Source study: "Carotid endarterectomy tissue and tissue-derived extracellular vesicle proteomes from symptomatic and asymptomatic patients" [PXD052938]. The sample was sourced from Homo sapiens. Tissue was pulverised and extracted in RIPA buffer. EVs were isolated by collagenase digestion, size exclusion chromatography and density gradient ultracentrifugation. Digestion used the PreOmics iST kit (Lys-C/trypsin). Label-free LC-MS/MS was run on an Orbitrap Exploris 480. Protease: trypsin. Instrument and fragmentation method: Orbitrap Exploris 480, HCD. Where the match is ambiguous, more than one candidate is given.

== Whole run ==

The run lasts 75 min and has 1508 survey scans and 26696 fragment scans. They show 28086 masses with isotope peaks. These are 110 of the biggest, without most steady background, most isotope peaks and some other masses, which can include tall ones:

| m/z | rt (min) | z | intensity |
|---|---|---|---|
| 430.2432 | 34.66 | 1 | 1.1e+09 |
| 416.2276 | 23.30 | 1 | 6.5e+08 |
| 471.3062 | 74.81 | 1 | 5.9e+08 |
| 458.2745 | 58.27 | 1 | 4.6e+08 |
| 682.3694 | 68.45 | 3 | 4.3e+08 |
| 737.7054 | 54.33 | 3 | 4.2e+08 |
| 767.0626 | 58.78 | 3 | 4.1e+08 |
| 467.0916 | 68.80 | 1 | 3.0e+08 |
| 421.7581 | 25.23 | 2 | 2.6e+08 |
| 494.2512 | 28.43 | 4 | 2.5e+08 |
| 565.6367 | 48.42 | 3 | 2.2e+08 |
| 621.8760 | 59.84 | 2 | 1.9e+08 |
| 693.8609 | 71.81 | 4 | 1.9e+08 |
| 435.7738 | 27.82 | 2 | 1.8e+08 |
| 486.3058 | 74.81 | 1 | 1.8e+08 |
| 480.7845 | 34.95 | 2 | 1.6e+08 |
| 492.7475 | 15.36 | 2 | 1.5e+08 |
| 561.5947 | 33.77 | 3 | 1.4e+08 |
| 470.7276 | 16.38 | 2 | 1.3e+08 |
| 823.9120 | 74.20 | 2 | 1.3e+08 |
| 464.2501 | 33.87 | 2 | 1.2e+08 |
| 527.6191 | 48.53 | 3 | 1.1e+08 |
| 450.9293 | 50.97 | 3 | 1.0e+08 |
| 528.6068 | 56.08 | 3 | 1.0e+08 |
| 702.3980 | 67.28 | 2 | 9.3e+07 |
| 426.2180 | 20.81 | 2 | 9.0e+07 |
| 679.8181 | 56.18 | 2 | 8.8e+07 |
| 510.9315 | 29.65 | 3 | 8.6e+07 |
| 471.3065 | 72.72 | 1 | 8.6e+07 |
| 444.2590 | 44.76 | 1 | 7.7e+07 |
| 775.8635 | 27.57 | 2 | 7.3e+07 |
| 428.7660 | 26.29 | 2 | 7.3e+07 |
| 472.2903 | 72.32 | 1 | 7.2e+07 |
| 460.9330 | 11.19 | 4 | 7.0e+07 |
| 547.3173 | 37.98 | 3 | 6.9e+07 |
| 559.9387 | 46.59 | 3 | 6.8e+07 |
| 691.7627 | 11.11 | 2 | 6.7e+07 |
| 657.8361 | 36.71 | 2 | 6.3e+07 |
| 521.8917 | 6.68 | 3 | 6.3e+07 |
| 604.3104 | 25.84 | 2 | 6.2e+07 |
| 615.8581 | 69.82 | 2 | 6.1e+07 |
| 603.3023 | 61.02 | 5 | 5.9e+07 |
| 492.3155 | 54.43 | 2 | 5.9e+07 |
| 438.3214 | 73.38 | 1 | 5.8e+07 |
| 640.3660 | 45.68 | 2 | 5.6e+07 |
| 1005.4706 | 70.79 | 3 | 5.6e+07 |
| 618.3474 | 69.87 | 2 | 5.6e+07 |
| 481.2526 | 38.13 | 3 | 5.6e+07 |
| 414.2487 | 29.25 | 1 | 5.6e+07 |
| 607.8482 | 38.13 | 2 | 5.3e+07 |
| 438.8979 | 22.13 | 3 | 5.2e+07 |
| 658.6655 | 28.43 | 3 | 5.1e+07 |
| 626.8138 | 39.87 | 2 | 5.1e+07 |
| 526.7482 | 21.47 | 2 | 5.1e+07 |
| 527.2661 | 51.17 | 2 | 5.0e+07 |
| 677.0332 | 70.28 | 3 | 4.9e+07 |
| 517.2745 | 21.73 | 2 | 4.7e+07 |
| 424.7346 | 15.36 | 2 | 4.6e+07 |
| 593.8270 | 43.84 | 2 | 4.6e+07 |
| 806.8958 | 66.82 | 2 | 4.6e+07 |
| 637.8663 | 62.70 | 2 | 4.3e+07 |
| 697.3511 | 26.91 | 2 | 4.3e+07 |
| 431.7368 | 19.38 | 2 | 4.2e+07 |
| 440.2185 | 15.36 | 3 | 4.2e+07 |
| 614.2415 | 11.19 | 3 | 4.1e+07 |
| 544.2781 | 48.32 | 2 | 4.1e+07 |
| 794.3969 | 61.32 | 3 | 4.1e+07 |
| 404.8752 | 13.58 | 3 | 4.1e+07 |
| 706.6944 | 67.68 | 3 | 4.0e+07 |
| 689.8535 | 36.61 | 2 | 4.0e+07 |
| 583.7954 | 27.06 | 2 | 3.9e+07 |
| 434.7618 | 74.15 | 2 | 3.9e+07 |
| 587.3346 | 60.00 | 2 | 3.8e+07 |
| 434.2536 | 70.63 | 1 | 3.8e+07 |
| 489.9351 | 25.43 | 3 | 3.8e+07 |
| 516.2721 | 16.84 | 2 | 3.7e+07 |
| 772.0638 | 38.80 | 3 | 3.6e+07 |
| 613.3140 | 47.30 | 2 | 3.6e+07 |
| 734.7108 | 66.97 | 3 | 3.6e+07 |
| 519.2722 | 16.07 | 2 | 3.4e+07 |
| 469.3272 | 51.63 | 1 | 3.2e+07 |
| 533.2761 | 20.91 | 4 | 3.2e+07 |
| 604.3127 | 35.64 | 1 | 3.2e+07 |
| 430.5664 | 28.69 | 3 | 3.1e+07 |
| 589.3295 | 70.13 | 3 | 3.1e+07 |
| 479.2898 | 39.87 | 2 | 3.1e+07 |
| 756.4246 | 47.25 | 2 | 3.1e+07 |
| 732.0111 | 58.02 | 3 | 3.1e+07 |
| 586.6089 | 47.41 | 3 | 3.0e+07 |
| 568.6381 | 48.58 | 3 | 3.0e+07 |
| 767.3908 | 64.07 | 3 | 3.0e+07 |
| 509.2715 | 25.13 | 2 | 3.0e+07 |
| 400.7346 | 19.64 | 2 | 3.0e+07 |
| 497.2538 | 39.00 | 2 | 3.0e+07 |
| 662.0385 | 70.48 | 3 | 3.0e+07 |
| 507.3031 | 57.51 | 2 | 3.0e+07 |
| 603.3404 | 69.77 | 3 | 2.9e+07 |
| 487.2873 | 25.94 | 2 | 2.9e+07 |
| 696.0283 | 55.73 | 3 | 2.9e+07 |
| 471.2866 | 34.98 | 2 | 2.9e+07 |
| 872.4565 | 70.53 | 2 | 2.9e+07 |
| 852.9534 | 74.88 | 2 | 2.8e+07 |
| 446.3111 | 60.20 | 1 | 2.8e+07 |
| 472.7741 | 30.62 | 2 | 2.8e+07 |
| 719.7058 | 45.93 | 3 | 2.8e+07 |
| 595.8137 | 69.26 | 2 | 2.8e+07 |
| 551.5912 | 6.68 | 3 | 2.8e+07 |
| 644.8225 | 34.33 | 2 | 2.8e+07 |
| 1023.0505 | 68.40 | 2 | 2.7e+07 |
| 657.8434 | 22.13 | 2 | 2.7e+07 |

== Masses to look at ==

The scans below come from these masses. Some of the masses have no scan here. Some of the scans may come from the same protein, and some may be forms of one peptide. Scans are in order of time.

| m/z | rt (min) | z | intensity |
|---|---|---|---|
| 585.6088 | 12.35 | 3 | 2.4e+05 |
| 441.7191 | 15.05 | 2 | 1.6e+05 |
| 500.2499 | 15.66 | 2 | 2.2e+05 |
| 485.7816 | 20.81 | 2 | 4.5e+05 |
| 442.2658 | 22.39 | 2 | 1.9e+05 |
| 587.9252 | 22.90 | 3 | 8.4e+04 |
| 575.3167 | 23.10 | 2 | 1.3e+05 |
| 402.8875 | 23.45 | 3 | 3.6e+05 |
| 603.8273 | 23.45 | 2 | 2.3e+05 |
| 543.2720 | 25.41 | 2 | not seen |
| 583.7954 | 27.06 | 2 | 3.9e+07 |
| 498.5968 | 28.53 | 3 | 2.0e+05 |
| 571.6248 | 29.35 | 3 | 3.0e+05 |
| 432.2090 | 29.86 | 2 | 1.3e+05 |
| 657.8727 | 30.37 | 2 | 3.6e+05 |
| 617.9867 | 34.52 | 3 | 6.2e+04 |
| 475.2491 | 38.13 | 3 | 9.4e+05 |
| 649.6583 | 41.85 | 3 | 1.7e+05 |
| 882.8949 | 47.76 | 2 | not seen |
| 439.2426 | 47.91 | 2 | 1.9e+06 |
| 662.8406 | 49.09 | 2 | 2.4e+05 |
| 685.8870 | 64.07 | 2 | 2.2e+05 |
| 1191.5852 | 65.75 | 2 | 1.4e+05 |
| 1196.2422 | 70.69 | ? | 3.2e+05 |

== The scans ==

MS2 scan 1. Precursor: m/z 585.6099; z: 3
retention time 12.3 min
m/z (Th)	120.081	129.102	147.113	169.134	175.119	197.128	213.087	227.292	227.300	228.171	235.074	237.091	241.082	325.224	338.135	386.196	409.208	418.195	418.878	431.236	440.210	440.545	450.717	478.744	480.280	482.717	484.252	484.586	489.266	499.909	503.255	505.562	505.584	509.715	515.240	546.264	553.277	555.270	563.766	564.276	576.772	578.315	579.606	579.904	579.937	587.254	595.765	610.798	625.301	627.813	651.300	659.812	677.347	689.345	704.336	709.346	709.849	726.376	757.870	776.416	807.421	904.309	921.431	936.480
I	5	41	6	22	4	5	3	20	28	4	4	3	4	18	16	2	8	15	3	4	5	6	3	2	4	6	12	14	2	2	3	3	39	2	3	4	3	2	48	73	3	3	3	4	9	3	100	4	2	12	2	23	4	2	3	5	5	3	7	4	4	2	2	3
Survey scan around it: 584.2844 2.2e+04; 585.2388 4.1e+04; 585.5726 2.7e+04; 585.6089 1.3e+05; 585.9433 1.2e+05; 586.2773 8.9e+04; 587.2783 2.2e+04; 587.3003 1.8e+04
Potential peptides:
- [Gln->pyro-Glu]-QEPVKPEEGRDM[Oxidation]ANR | firm, 99%
Protein: Transforming protein RhoA (RHOA, P61586)
Fragment assignments:
y10^2: 595.77
parent-CH4SO^3: 564.28
y10-CH4SO^2: 563.77
y13^3: 505.58
y11^2: 659.81
int. PVK: 325.22
b3: 338.14
y7^2: 418.20
y11-CH4SO^2: 627.81
parent-NH3^3: 579.94
y13^2: 757.87
y8^2: 482.72
y12^2 isotope: 709.85
y12^2: 709.35
y1: 175.12
b2: 241.08
y12-CH4SO^2: 677.35
y8-CH4SO^2: 450.72
y10-NH3^2: 587.25
a2: 213.09
parent-H2O^3: 579.61
y11-NH3^2: 651.30
y7-CH4SO^2: 386.20

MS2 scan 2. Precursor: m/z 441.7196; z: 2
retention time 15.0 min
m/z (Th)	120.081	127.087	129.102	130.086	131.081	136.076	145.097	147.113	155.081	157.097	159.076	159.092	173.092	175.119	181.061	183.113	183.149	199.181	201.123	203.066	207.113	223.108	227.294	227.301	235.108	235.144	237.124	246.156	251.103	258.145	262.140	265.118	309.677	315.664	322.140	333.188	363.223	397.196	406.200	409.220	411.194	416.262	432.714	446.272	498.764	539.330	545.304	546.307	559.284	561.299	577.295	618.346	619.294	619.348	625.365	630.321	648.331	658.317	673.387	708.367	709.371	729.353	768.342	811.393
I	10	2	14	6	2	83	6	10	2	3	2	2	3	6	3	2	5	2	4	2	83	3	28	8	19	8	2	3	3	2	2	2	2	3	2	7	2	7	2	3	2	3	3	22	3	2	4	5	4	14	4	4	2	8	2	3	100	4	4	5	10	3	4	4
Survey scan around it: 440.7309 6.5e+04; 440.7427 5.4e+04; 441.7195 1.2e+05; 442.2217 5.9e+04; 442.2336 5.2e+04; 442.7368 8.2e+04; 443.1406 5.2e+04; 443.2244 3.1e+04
Potential peptides:
- AYSDLSRA | firm, 99%
Protein: Serum amyloid P-component (APCS, P02743)
Fragment assignments:
y6: 648.33
imm(Y): 136.08
a2: 207.11
y4: 446.27
b2: 235.11
y5: 561.30
y3: 333.19
b7^2: 397.20
y7: 811.39
int. LS: 201.12
parent-H2O^2: 432.71
y6-H2O^2: 315.66
y6-H2O: 630.32
int. YS: 251.10
int. YS-CO: 223.11
y2: 246.16
b3: 322.14
y7^2: 406.20
int. LS-H2O: 183.11
int. SD: 203.07

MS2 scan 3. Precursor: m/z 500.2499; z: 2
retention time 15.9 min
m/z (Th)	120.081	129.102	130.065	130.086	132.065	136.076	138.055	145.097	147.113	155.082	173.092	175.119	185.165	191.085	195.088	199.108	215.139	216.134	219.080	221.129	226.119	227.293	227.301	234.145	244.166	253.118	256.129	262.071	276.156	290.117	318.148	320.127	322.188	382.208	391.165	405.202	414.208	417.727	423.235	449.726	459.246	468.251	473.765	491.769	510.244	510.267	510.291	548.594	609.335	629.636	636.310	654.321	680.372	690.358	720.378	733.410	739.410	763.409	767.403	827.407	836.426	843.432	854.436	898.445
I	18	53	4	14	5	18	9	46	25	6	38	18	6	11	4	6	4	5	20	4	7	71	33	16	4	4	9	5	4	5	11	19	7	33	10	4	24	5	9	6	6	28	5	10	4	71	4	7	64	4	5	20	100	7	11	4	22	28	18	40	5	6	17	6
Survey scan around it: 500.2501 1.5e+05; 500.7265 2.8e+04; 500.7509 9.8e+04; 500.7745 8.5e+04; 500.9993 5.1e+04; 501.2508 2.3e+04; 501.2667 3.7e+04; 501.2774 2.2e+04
Potential peptides:
- TAM[Oxidation]AVSTFR | firm, 99%
Protein: Complement component C8 gamma chain (C8G, P07360)
Fragment assignments:
y6: 680.37
y4: 510.27
y5: 609.34
a2: 145.10
y7: 827.41
b2: 173.09
y7-CH4SO^2: 382.21
y7-CH4SO: 763.41
parent-CH4SO^2: 468.25
y7^2: 414.21
int. AM[Oxidation]: 219.08
b3: 320.13
y1: 175.12
imm(F): 120.08
int. AM[Oxidation]-CO: 191.09
int. M[Oxidation]AV: 318.15
b4: 391.17
y3: 423.24
b3-CH4SO: 256.13
y2: 322.19
b2-H2O: 155.08
y8^2: 449.73
y8: 898.45
int. AM[Oxidation]A: 290.12
y8-CH4SO^2: 417.73
y7-H2O^2: 405.20

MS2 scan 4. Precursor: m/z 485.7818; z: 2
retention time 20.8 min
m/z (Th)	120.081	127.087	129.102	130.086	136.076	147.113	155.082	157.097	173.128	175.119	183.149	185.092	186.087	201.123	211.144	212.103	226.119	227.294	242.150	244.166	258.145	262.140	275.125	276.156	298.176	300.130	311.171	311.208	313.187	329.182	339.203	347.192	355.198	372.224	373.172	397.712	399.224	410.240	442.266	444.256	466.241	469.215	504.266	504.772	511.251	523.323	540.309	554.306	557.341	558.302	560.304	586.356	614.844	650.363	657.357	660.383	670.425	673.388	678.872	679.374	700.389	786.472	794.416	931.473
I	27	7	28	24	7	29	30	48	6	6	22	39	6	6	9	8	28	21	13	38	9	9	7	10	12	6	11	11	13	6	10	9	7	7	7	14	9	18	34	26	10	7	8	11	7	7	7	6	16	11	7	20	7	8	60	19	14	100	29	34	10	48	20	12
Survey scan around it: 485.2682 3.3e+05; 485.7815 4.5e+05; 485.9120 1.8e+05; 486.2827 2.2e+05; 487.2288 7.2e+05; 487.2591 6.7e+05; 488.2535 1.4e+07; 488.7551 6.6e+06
Potential peptides:
- SPISTIQPK | firm, 99%
Protein: Complement component C8 gamma chain (C8G, P07360)
Fragment assignments:
y6: 673.39
y7: 786.47
a2: 157.10
b2: 185.09
y2: 244.17
y8^2: 442.27
y1: 147.11
y1-H2O: 129.10
y1-NH3: 130.09
y5: 586.36
b3: 298.18
int. IQP: 339.20
int. PIST: 399.22
y3: 372.22
y3-NH3: 355.20

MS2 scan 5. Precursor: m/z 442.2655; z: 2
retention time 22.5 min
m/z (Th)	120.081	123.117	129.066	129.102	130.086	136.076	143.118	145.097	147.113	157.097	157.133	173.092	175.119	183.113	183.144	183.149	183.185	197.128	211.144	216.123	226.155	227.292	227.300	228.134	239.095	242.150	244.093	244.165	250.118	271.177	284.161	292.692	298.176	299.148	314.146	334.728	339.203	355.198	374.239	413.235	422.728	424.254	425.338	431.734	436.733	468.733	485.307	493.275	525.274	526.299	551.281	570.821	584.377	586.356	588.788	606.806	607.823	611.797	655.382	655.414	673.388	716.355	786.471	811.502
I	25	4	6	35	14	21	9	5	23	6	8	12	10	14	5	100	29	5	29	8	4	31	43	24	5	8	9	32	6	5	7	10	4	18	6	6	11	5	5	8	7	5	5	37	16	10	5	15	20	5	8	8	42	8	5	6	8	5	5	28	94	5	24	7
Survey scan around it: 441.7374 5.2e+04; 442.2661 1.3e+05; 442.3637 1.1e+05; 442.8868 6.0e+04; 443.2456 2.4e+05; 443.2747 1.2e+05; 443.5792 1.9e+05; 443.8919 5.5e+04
Compared with scan 4, the neutral mass is about 87.03 Da lighter. Shared peaks include scan 4's y1, y2, y5, y6 and y7. Shifted by that mass: scan 4's b3 to 211.14 (b2 here).
Potential peptides:
- PISTIQPK | firm, 99%
Protein: Complement component C8 gamma chain (C8G, P07360)
Fragment assignments:
a2: 183.15
y6: 673.39
y1-H2O: 129.10
y2: 244.17
b2: 211.14
y7: 786.47
y1: 147.11
y1-NH3: 130.09
int. IQP: 339.20
y5: 586.36
y3-NH3: 355.20
y6-H2O: 655.38
y4: 485.31
y2-H2O: 226.16
b3: 298.18

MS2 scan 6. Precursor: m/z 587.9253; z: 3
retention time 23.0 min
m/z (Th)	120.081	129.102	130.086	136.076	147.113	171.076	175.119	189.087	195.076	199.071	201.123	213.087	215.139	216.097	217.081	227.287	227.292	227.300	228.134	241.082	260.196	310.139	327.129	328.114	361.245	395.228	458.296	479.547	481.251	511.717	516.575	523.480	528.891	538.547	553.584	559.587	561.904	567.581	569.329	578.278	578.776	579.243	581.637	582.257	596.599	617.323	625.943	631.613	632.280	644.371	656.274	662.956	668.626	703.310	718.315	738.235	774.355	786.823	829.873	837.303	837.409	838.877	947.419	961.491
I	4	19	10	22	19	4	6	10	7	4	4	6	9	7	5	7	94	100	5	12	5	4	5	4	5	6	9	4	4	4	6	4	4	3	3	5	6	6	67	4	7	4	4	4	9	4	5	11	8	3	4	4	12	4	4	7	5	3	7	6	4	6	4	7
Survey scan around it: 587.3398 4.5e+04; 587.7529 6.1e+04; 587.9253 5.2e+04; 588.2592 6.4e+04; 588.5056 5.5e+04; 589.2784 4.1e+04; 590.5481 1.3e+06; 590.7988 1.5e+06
Potential peptides: no peptide assigned

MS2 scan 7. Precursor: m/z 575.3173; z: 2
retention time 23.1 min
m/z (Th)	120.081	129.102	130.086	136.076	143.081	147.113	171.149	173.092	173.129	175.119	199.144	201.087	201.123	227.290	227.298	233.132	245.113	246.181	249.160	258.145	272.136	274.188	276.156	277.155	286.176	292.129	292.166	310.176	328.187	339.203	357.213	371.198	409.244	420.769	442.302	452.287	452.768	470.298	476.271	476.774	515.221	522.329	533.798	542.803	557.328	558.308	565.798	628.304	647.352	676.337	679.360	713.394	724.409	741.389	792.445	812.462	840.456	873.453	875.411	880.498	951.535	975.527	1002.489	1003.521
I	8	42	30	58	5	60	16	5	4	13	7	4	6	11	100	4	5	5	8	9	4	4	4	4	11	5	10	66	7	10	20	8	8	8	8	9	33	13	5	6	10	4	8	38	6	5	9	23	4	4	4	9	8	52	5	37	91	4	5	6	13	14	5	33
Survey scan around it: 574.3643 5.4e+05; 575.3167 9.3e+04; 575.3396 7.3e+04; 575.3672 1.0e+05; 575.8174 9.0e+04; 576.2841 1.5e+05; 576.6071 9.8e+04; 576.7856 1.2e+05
Potential peptides:
- RDNELLVYK | firm, 99%
Protein: Serum amyloid P-component (APCS, P02743)
Fragment assignments:
b7: 840.46
y2: 310.18
y1: 147.11
imm(Y): 136.08
b6: 741.39
y1-H2O: 129.10
a7: 812.46
b8: 1003.52
y1-NH3: 130.09
b5: 628.30
a8: 975.53
y2-H2O: 292.17
b4: 515.22
a6: 713.39
b6^2: 371.20
y3: 409.24
y4: 522.33
b2: 272.14

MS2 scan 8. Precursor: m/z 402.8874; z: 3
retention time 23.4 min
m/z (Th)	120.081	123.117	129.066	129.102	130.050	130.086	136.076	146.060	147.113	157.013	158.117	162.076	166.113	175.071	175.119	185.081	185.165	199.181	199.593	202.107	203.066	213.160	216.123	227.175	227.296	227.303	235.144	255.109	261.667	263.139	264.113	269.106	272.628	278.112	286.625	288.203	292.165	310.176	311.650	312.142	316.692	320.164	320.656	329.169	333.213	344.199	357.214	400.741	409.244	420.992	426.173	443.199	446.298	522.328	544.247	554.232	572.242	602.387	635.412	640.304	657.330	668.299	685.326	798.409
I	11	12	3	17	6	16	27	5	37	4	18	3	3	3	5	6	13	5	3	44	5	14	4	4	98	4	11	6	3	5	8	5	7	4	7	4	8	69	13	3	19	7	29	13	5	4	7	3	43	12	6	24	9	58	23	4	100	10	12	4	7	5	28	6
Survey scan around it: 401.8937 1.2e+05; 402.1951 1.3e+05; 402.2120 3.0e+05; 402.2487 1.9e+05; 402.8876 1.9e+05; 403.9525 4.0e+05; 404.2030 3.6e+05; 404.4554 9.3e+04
Against scan 7, the neutral mass is about 57.02 Da heavier. The peaks in common include scan 7's y1, y2, y3 and y4. Shifted by that mass: that scan's b4 to 572.24 (b5 here), b5 to 685.33 (b6 here), b6 to 798.41 (b7 here).
Potential peptides:
- GRDNELLVYK | firm, 99%
Protein: Serum amyloid P-component (APCS, P02743)
Fragment assignments:
b5: 572.24
y2: 310.18
y4: 522.33
y3: 409.24
y1: 147.11
b6: 685.33
imm(Y): 136.08
b4: 443.20
a5: 544.25
y1-H2O: 129.10
y1-NH3: 130.09
int. LV: 213.16
int. LV-CO: 185.17
y5: 635.41
int. VY-CO: 235.14
y2-H2O: 292.17
b5^2: 286.63
a6: 657.33
b4-NH3: 426.17
b7: 798.41
int. VY: 263.14
b6-NH3: 668.30
int. LL-CO: 199.18
b5-NH3^2: 278.11
b5-H2O: 554.23
int. LL: 227.18
y4^2: 261.67

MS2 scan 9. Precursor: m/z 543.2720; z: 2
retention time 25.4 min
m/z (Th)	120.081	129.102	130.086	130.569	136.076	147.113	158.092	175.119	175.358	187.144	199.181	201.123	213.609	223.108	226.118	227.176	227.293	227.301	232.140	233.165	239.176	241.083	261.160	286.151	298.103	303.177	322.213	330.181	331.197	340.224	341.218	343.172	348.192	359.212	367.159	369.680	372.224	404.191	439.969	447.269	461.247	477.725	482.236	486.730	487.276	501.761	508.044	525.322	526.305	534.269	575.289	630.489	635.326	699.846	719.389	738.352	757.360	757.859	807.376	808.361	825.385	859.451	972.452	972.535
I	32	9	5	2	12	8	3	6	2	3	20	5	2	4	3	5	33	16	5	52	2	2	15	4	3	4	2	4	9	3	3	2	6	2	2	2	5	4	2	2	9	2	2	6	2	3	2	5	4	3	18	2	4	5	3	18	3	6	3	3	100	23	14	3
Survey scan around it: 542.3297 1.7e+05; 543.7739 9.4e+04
Potential peptides:
- LFSYNTQGR | firm, 99%
Protein: Serum amyloid P-component (APCS, P02743)
Fragment assignments:
y7: 825.39
a2: 233.17
imm(F): 120.08
y5: 575.29
y6: 738.35
b2: 261.16
y8: 972.45
imm(Y): 136.08
y4: 461.25
b3: 348.19
y1: 175.12
y8^2: 486.73
y2: 232.14
y7-H2O^2: 404.19
b3-H2O: 330.18
parent-H2O^2: 534.27
y7-NH3: 808.36
y1-NH3: 158.09
y7-H2O: 807.38
y3-NH3: 343.17
y6^2: 369.68
y8-H2O^2: 477.73

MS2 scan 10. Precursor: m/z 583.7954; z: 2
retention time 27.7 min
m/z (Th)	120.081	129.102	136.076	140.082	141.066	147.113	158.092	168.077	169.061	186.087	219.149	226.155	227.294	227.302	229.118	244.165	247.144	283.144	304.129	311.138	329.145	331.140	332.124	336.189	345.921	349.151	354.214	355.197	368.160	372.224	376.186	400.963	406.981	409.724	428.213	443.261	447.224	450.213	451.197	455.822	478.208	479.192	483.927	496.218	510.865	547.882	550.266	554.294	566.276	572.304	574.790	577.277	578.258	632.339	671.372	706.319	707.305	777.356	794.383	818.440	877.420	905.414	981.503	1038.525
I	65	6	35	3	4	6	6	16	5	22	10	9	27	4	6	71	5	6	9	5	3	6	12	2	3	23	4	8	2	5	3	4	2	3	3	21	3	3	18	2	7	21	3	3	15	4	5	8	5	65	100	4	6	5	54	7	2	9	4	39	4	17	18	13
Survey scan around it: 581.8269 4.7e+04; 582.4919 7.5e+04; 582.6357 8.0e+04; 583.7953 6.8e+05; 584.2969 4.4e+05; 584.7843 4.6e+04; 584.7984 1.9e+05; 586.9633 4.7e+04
Potential peptides:
- QGYFVEAQPK | firm, 99%
Protein: Serum amyloid P-component (APCS, P02743)
Fragment assignments:
parent-H2O^2: 574.79
y2: 244.17
y5: 572.30
imm(F): 120.08
y6: 671.37
y7: 818.44
imm(Y): 136.08
b3: 349.15
b2: 186.09
b4-NH3: 479.19
y4: 443.26
y8: 981.50
b8-H2O: 905.41
b2-H2O: 168.08
y9: 1038.53
b3-NH3: 332.12
int. FV-CO: 219.15
y2-H2O: 226.16
b7-H2O: 777.36
y3-NH3: 355.20
y5-H2O: 554.29
b6-H2O: 706.32
b4-H2O: 478.21
int. YF-CO: 283.14
y1-H2O: 129.10
b5-NH3: 578.26
y1: 147.11
b3-H2O: 331.14
a2: 158.09
int. VE: 229.12
y3: 372.22
int. FV: 247.14
int. YF: 311.14
b2-NH3: 169.06
y3-H2O: 354.21
b5-H2O: 577.28
y7^2: 409.72
int. VEAQ: 428.21
int. EAQ: 329.15
int. FVEA: 447.22
int. FVE: 376.19
b4: 496.22
b6-NH3: 707.31
int. GYF: 368.16
y6^2: 336.19

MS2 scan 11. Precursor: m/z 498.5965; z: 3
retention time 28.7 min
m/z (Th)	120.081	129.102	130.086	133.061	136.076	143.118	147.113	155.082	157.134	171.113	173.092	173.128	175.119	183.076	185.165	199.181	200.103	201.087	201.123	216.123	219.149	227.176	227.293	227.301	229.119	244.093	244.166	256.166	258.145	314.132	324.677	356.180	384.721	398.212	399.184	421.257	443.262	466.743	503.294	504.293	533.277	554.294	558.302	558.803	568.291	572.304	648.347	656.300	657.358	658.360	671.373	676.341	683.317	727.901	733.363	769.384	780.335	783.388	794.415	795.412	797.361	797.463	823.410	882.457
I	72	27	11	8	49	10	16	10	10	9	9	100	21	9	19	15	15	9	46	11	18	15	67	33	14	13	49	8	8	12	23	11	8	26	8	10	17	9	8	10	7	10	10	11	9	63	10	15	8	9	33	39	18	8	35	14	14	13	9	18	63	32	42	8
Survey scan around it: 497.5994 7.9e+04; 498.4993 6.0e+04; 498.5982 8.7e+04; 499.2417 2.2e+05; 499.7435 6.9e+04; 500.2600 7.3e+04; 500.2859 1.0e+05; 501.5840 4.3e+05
Compared with scan 10, this peptide measures about 327.19 Da heavier. Recurring here: scan 10's y1, y2, y4, y5 and y6. Shifted by that mass: scan 10's b3 to 676.34 (b6 here), b4 to 823.41 (b7 here).
Potential peptides:
- GLRQ[Deamidated]GYFVEAQPK | good, 95%
Protein: Serum amyloid P-component (APCS, P02743)
Fragment assignments:
imm(F): 120.08
y5: 572.30
imm(Y): 136.08
y2: 244.17
b7: 823.41
b6: 676.34
y6: 671.37
y1-H2O: 129.10
a7: 795.41
y4: 443.26
y1: 147.11
y1-NH3: 130.09
a2: 143.12
y5-H2O: 554.29
a6: 648.35
b2: 171.11

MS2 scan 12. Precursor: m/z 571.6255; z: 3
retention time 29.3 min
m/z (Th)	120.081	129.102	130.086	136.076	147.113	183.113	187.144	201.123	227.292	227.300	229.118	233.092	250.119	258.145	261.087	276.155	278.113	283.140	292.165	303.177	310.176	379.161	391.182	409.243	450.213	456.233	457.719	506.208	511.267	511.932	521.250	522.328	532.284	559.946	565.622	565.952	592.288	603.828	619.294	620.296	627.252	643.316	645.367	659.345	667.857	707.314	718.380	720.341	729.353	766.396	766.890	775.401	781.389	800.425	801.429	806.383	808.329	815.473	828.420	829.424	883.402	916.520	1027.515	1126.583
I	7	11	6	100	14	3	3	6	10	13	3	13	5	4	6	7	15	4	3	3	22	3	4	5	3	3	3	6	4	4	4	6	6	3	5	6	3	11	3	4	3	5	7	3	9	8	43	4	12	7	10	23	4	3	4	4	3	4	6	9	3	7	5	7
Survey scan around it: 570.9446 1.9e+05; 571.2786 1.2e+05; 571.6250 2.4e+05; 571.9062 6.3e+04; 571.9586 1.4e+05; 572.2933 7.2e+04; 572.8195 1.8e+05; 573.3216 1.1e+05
Compared with scan 8, this peptide measures about 506.21 Da heavier. Recurring here: scan 8's y1, y2, y3 and y4.
Potential peptides:
- YNTQGRDNELLVYK | firm, 99%
Protein: Serum amyloid P-component (APCS, P02743)
Fragment assignments:
imm(Y): 136.08
y12^2: 718.38
y13^2: 775.40
y2: 310.18
b2: 278.11
y1: 147.11
y1-H2O: 129.10
y10^2: 603.83
y13-NH3^2: 766.89
y11^2: 667.86
y13-H2O^2: 766.40
y1-NH3: 130.09
b2-NH3: 261.09
parent-NH3^3: 565.95
y4: 522.33
y3: 409.24
parent-H2O^3: 565.62
a2: 250.12
b6: 720.34
y11-NH3^2: 659.35
y2-H2O: 292.17
b3: 379.16

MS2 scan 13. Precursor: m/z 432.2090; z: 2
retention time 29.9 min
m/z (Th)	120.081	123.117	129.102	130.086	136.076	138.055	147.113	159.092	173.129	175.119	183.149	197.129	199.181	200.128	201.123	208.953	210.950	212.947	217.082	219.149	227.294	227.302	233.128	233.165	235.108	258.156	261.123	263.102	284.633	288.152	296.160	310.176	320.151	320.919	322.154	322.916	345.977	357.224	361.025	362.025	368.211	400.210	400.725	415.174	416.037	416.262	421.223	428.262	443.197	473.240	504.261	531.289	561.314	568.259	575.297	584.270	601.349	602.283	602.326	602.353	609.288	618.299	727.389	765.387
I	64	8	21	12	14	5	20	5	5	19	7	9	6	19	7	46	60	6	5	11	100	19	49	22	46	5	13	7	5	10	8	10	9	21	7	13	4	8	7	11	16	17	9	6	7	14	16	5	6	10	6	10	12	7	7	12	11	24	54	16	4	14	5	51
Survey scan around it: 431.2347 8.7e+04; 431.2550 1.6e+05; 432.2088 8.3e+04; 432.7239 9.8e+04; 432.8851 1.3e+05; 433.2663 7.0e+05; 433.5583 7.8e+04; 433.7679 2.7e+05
Potential peptides:
- [Gln->pyro-Glu]-QLAM[Oxidation]VM[Oxidation]R | good, 90%
Protein: Glia-derived nexin (SERPINE2, P07093)
Fragment assignments:
y1: 175.12
parent-CH4SO^2: 400.21
y3: 421.22
y5-CH4SO^2: 288.15
a2: 197.13
y5^2: 320.15
y3-CH4SO: 357.22
b3: 296.16
y5-CH4SO: 575.30
y2: 322.15
y4: 568.26
y4-CH4SO: 504.26
b4: 443.20
y4^2: 284.63
y2-CH4SO: 258.16

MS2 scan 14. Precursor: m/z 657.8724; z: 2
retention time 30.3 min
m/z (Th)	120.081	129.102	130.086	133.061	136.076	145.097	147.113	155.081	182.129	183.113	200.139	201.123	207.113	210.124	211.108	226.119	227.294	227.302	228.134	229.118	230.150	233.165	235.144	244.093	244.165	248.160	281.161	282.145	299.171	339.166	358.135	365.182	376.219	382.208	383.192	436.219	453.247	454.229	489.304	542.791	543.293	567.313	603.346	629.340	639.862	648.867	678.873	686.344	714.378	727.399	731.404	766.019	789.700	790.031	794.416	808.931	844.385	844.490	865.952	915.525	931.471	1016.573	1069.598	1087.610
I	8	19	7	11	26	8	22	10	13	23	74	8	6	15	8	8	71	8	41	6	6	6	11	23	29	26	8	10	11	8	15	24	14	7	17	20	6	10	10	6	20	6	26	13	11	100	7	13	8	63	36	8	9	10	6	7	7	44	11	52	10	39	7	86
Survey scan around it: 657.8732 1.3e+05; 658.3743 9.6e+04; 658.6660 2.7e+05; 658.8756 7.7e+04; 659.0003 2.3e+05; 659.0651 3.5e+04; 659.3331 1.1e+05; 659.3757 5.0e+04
Potential peptides:
- QVATALQNLQTK | firm, 99%
Protein: Vinculin (VCL, P18206)
Fragment assignments:
parent-H2O^2: 648.87
y10: 1087.61
a2: 200.14
y8: 915.53
y7: 844.49
b2: 228.13
y9: 1016.57
y6: 731.40
y5: 603.35
y2: 248.16
y1: 147.11
y1-H2O: 129.10
b4-NH3: 383.19
b2-H2O: 210.12
y3: 376.22
b3: 299.17
b3-NH3: 282.15
y4: 489.30
b5-NH3: 454.23
y6-NH3: 714.38
b3-H2O: 281.16
b2-NH3: 211.11
b4-H2O: 382.21
y1-NH3: 130.09
y10-H2O: 1069.60
b5-H2O: 453.25
y2-H2O: 230.15
b6-NH3: 567.31

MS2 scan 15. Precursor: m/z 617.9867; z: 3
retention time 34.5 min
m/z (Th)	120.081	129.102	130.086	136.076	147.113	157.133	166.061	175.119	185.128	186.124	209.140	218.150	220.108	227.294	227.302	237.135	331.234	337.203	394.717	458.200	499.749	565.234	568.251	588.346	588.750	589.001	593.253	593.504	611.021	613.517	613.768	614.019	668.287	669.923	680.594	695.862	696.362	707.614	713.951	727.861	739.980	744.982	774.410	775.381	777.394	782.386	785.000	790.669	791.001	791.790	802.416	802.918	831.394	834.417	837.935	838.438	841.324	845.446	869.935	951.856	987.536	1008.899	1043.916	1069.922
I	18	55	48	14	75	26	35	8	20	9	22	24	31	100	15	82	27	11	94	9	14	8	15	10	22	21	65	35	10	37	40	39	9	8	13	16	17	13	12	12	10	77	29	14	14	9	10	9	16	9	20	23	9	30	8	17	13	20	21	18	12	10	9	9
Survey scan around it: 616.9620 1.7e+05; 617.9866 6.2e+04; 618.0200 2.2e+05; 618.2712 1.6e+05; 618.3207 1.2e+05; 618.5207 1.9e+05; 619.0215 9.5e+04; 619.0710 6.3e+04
Potential peptides:
- LANVM[Dioxidation]MGPYRQDLLAK | speculative, 20%
- LANVMM[Dioxidation]GPYRQDLLAK | speculative, 20%
- none of these | tentative, 60%
The peaks do not settle the modification site.
Protein: Vinculin (VCL, P18206), if the peptide is right
Fragment assignments for the leading candidate:
y1: 147.11
y1-H2O: 129.10
y1-NH3: 130.09
y14^2: 834.42
y3: 331.23
a2: 157.13
y2: 218.15
y15^2: 869.94
b2: 185.13
y13^2: 777.39
imm(Y): 136.08
y12^2: 727.86

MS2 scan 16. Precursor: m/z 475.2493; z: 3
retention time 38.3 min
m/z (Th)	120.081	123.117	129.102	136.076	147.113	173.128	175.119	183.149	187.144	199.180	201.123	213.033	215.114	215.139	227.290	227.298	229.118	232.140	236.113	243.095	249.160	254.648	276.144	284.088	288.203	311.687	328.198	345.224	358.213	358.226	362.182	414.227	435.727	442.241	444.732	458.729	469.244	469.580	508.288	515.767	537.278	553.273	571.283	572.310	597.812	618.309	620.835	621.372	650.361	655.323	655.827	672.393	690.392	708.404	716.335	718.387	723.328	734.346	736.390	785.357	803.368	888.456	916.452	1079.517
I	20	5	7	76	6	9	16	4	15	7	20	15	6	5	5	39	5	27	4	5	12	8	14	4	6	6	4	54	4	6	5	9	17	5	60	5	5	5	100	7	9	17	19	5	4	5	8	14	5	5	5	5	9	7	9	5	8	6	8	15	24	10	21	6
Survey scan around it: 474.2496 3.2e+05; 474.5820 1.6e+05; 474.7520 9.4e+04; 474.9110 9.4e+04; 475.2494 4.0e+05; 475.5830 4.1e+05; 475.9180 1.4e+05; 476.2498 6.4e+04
Potential peptides:
- ERVGEYS[Dehydrated]LYIGR | good, 90%
Protein: Serum amyloid P-component (APCS, P02743)
Fragment assignments:
y4: 508.29
imm(Y): 136.08
y3: 345.22
y2: 232.14
b7: 803.37
b8: 916.45
b5: 571.28
b5-H2O: 553.27
y1: 175.12
b7-H2O: 785.36
y5: 621.37
a8: 888.46
b6-H2O: 716.34
y6: 690.39
y4^2: 254.65
b9: 1079.52
b6: 734.35
y2-NH3: 215.11
b4: 442.24
parent-H2O^3 isotope: 469.58
b8^2: 458.73
parent-H2O^3: 469.24
y3-NH3: 328.20

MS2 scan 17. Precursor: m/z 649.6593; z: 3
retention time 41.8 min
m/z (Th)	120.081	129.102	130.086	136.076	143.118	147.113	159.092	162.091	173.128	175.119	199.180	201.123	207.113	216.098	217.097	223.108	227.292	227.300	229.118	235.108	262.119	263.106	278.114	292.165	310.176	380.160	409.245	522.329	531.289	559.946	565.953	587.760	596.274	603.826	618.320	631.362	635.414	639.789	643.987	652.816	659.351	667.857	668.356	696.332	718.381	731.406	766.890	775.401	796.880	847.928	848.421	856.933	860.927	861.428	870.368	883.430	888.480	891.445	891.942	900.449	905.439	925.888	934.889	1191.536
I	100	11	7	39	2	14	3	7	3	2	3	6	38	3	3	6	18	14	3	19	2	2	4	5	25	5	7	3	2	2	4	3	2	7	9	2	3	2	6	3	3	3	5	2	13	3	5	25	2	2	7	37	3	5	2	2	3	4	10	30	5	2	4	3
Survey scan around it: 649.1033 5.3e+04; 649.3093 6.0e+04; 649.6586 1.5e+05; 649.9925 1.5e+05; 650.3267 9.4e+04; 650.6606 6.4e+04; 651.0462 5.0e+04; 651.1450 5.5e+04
Against scan 12, this peptide measures about 234.10 Da heavier. The peaks in common include that scan's y1, y2, y3, y4, y10^2, y11^2, y12^2 and y13^2.
Potential peptides:
- FSYNTQGRDNELLVYK | firm, 99%
Protein: Serum amyloid P-component (APCS, P02743)
Fragment assignments:
imm(F): 120.08
imm(Y): 136.08
a2: 207.11
y14^2: 856.93
y15^2: 900.45
y2: 310.18
y13^2: 775.40
b2: 235.11
y1: 147.11
y12^2: 718.38
y1-H2O: 129.10
y3: 409.25
y14-NH3^2: 848.42
y10^2: 603.83
y1-NH3: 130.09
parent-NH3^3: 643.99
y2-H2O: 292.17
y13-NH3^2: 766.89
b3-H2O: 380.16
y15-H2O^2: 891.45
int. YN: 278.11
y4: 522.33
y5: 635.41
int. NT: 216.10
y11^2: 667.86
b2-H2O: 217.10
y14-H2O^2: 847.93

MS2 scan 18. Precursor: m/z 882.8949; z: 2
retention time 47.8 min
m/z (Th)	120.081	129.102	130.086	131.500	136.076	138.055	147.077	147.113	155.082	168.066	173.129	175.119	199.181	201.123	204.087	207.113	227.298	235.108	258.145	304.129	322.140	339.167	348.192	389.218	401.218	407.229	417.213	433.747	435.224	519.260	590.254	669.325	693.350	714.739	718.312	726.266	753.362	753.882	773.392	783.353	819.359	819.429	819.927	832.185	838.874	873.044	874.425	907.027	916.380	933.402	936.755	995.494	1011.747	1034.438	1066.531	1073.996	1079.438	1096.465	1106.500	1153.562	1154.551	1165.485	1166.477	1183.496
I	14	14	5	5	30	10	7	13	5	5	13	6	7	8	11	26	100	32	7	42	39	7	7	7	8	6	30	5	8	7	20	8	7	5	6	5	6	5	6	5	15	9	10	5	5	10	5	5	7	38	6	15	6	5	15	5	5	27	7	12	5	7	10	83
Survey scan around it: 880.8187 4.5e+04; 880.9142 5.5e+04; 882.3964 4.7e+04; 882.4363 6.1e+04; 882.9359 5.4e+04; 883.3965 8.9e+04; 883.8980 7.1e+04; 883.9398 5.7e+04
Potential peptides:
- AYSLFSYNTQGRDNE | firm, 99%
Protein: Serum amyloid P-component (APCS, P02743)
Fragment assignments:
y10: 1183.50
b3-H2O: 304.13
b3: 322.14
y8: 933.40
b2: 235.11
b4-H2O: 417.21
imm(Y): 136.08
y9: 1096.47
a2: 207.11
y5: 590.25
y7: 819.36
imm(F): 120.08
int. SL-CO: 173.13
y10-NH3: 1166.48
int. SL: 201.12
b4: 435.22
b6: 669.33
y10-H2O: 1165.49
int. SLF: 348.19
y8-NH3: 916.38
a4: 407.23
y6: 718.31
y9-NH3: 1079.44

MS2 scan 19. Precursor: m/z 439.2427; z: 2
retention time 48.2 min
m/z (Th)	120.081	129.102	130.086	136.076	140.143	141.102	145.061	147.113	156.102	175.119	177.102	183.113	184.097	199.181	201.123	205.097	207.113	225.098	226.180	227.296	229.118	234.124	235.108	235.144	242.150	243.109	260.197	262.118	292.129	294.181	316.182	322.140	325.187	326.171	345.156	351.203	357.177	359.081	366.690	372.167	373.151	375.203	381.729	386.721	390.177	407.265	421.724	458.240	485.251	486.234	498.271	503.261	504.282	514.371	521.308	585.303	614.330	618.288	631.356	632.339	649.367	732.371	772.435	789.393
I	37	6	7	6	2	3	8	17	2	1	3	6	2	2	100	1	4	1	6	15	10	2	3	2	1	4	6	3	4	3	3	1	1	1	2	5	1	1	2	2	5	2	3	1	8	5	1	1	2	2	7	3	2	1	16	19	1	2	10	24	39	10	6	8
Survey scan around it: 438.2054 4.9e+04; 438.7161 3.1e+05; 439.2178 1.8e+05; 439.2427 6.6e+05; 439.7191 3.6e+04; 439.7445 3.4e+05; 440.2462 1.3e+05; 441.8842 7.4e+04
Potential peptides:
- DLQNFLK | firm, 99%
Protein: Protein S100-A9 (S100A9, P06702)
Fragment assignments:
a2: 201.12
y5: 649.37
imm(F): 120.08
y5-NH3: 632.34
y1: 147.11
y4: 521.31
b2: 229.12
int. QNF: 390.18
y1-NH3: 130.09
y2: 260.20
y1-H2O: 129.10
y3: 407.27
int. QN: 243.11
int. NF: 262.12
int. LQNF: 503.26
y6^2: 381.73
int. NFL: 375.20
y4-NH3: 504.28
b5: 618.29
int. NF-CO: 234.12
int. LQ: 242.15
b3: 357.18
y5^2: 325.19
Further peaks fit a co-eluting peptide: SGFSFGFK, charge 2, m/z 438.72; its peaks: b2 145.06, b3 292.13, y2 294.18, y3 351.20, y4 498.27, y5 585.30, y6 732.37, y7 789.39

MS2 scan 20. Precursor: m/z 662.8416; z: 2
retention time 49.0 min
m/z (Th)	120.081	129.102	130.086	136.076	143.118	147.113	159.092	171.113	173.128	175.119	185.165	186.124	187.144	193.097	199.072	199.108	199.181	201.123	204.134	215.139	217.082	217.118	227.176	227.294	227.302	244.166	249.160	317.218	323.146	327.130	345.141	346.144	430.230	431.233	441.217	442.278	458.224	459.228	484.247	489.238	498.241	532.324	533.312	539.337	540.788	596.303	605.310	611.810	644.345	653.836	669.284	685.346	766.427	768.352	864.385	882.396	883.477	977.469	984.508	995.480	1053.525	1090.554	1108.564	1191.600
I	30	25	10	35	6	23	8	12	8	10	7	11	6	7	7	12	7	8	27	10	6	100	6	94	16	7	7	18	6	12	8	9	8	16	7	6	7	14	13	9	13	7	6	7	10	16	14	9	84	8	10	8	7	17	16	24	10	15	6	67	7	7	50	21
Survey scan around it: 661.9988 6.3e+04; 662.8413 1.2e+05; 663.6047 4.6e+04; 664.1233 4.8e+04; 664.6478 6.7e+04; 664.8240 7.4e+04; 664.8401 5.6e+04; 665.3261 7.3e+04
Potential peptides:
- ESVTDHVNLITP | firm, 99%
Protein: Serum amyloid P-component (APCS, P02743)
Fragment assignments:
y2: 217.12
b9: 995.48
b10: 1108.56
b8: 882.40
b11-H2O: 1191.60
b7: 768.35
b8-H2O: 864.39
b11-H2O^2: 596.30
b9-H2O: 977.47
b11^2: 605.31
b9^2: 498.24
y2-H2O: 199.11
b6: 669.28
b9-H2O^2: 489.24
parent-H2O^2: 653.84
b10-H2O: 1090.55
b2-H2O: 199.07
b2: 217.08

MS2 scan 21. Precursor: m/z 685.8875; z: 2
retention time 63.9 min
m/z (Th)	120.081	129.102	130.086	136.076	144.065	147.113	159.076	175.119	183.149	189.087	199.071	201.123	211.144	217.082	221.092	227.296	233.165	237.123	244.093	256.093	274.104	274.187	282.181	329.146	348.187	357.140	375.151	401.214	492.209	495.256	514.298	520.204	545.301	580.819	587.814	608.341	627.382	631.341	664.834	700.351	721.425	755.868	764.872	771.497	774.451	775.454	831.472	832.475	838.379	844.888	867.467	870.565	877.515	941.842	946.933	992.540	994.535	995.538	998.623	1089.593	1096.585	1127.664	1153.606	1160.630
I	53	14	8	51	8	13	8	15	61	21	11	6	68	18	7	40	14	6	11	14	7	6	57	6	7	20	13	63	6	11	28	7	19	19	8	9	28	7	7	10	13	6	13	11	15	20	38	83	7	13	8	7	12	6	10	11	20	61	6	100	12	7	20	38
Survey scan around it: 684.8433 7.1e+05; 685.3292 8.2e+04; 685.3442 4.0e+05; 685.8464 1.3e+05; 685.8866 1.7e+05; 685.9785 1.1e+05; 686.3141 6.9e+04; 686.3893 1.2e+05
Potential peptides:
- PLAPDGVLLFSGGK | firm, 99%
Protein: Basement membrane-specific heparan sulfate proteoglycan core protein (HSPG2, P98160)
Fragment assignments:
y11: 1089.59
b2: 211.14
a2: 183.15
b3: 282.18
imm(F): 120.08
y12: 1160.63
y11^2: 545.30
y12^2: 580.82
y1-H2O: 129.10
y1: 147.11
y7: 721.43
y9: 877.52
y5: 495.26
y10: 992.54
y6: 608.34
y1-NH3: 130.09
y4: 348.19

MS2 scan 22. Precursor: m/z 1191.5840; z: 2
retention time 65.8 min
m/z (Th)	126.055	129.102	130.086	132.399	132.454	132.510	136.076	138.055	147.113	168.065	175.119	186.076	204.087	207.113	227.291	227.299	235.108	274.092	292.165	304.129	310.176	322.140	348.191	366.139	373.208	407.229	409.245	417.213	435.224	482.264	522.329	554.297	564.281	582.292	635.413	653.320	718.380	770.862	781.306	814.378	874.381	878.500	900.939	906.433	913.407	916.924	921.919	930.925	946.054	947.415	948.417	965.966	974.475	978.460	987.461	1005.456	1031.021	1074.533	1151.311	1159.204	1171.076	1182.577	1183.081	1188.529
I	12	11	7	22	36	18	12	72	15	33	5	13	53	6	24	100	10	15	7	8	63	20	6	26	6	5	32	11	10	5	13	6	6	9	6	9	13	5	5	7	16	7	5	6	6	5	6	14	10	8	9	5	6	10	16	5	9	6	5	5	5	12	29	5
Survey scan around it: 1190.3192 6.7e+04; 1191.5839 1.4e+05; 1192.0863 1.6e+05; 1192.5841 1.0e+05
Relative to scan 17, the neutral mass is about 435.20 Da heavier. The peaks in common include that scan's y1, y2, y3, y4, y5 and y12^2. Moved by the same mass, divided by the ion's charge: that scan's y14^2 to 1074.53 (y18^2 here).
Potential peptides:
- AYSLFSYN[Deamidated]TQGRDNELLVYK | firm, 98%
Protein: Serum amyloid P-component (APCS, P02743)
Fragment assignments:
y2: 310.18
y3: 409.25
parent-NH3^2: 1183.08
b3: 322.14
b17^2: 987.46
b15^2: 874.38
y1: 147.11
b16^2: 930.93
y4: 522.33
y12^2: 718.38
imm(Y): 136.08
parent-H2O^2: 1182.58
y1-H2O: 129.10
b4-H2O: 417.21
b4: 435.22
b17-H2O^2: 978.46
b2: 235.11
b5: 582.29
y17^2: 1031.02
b8 isotope: 948.42
b3-H2O: 304.13
b8: 947.42
y2-H2O: 292.17
y1-NH3: 130.09
b7-H2O: 814.38
y7: 878.50
y5: 635.41
y16^2: 974.48
int. SLF: 348.19
a5: 554.30
y18^2: 1074.53
b16-H2O^2: 921.92
b5-H2O: 564.28
a2: 207.11
y16-NH3^2: 965.97
y15^2: 900.94
a4: 407.23

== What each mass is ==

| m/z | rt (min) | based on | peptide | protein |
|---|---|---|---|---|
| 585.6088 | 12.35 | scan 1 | [Gln->pyro-Glu]-QEPVKPEEGRDM[Oxidation]ANR | RHOA |
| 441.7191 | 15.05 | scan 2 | AYSDLSRA | APCS |
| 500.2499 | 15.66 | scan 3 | TAM[Oxidation]AVSTFR | C8G |
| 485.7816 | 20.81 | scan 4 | SPISTIQPK | C8G |
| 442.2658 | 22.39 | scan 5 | PISTIQPK | C8G |
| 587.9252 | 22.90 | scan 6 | unassigned | - |
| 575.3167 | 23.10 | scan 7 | RDNELLVYK | APCS |
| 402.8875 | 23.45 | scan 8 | GRDNELLVYK | APCS |
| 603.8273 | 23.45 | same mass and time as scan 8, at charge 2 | GRDNELLVYK | APCS |
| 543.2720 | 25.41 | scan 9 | LFSYNTQGR | APCS |
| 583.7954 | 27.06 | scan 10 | QGYFVEAQPK | APCS |
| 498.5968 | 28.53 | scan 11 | GLRQ[Deamidated]GYFVEAQPK | APCS |
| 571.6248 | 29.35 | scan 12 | YNTQGRDNELLVYK | APCS |
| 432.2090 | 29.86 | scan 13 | [Gln->pyro-Glu]-QLAM[Oxidation]VM[Oxidation]R | SERPINE2 |
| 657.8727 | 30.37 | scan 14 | QVATALQNLQTK | VCL |
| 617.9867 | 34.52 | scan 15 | LANVM[Dioxidation]MGPYRQDLLAK (only a guess) | VCL, if the peptide is right |
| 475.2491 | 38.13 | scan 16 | ERVGEYS[Dehydrated]LYIGR | APCS |
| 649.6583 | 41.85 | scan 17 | FSYNTQGRDNELLVYK | APCS |
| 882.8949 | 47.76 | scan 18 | AYSLFSYNTQGRDNE | APCS |
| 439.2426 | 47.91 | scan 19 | DLQNFLK | S100A9 |
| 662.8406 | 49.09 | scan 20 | ESVTDHVNLITP | APCS |
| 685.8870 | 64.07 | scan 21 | PLAPDGVLLFSGGK | HSPG2 |
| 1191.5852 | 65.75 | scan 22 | AYSLFSYN[Deamidated]TQGRDNELLVYK | APCS |
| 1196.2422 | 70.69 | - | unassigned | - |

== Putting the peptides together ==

- Scans 2, 7, 8, 9, 10, 11, 12, 16, 17, 18, 20 and 22: 12 peptides of Serum amyloid P-component (APCS, P02743). These scans cover residues 33-44, 58-96 and 137-149 of its 223 residues.
- Scans 3, 4 and 5: 3 peptides of Complement component C8 gamma chain (C8G, P07360). These scans cover residues 31-39 and 82-90 of its 202 residues.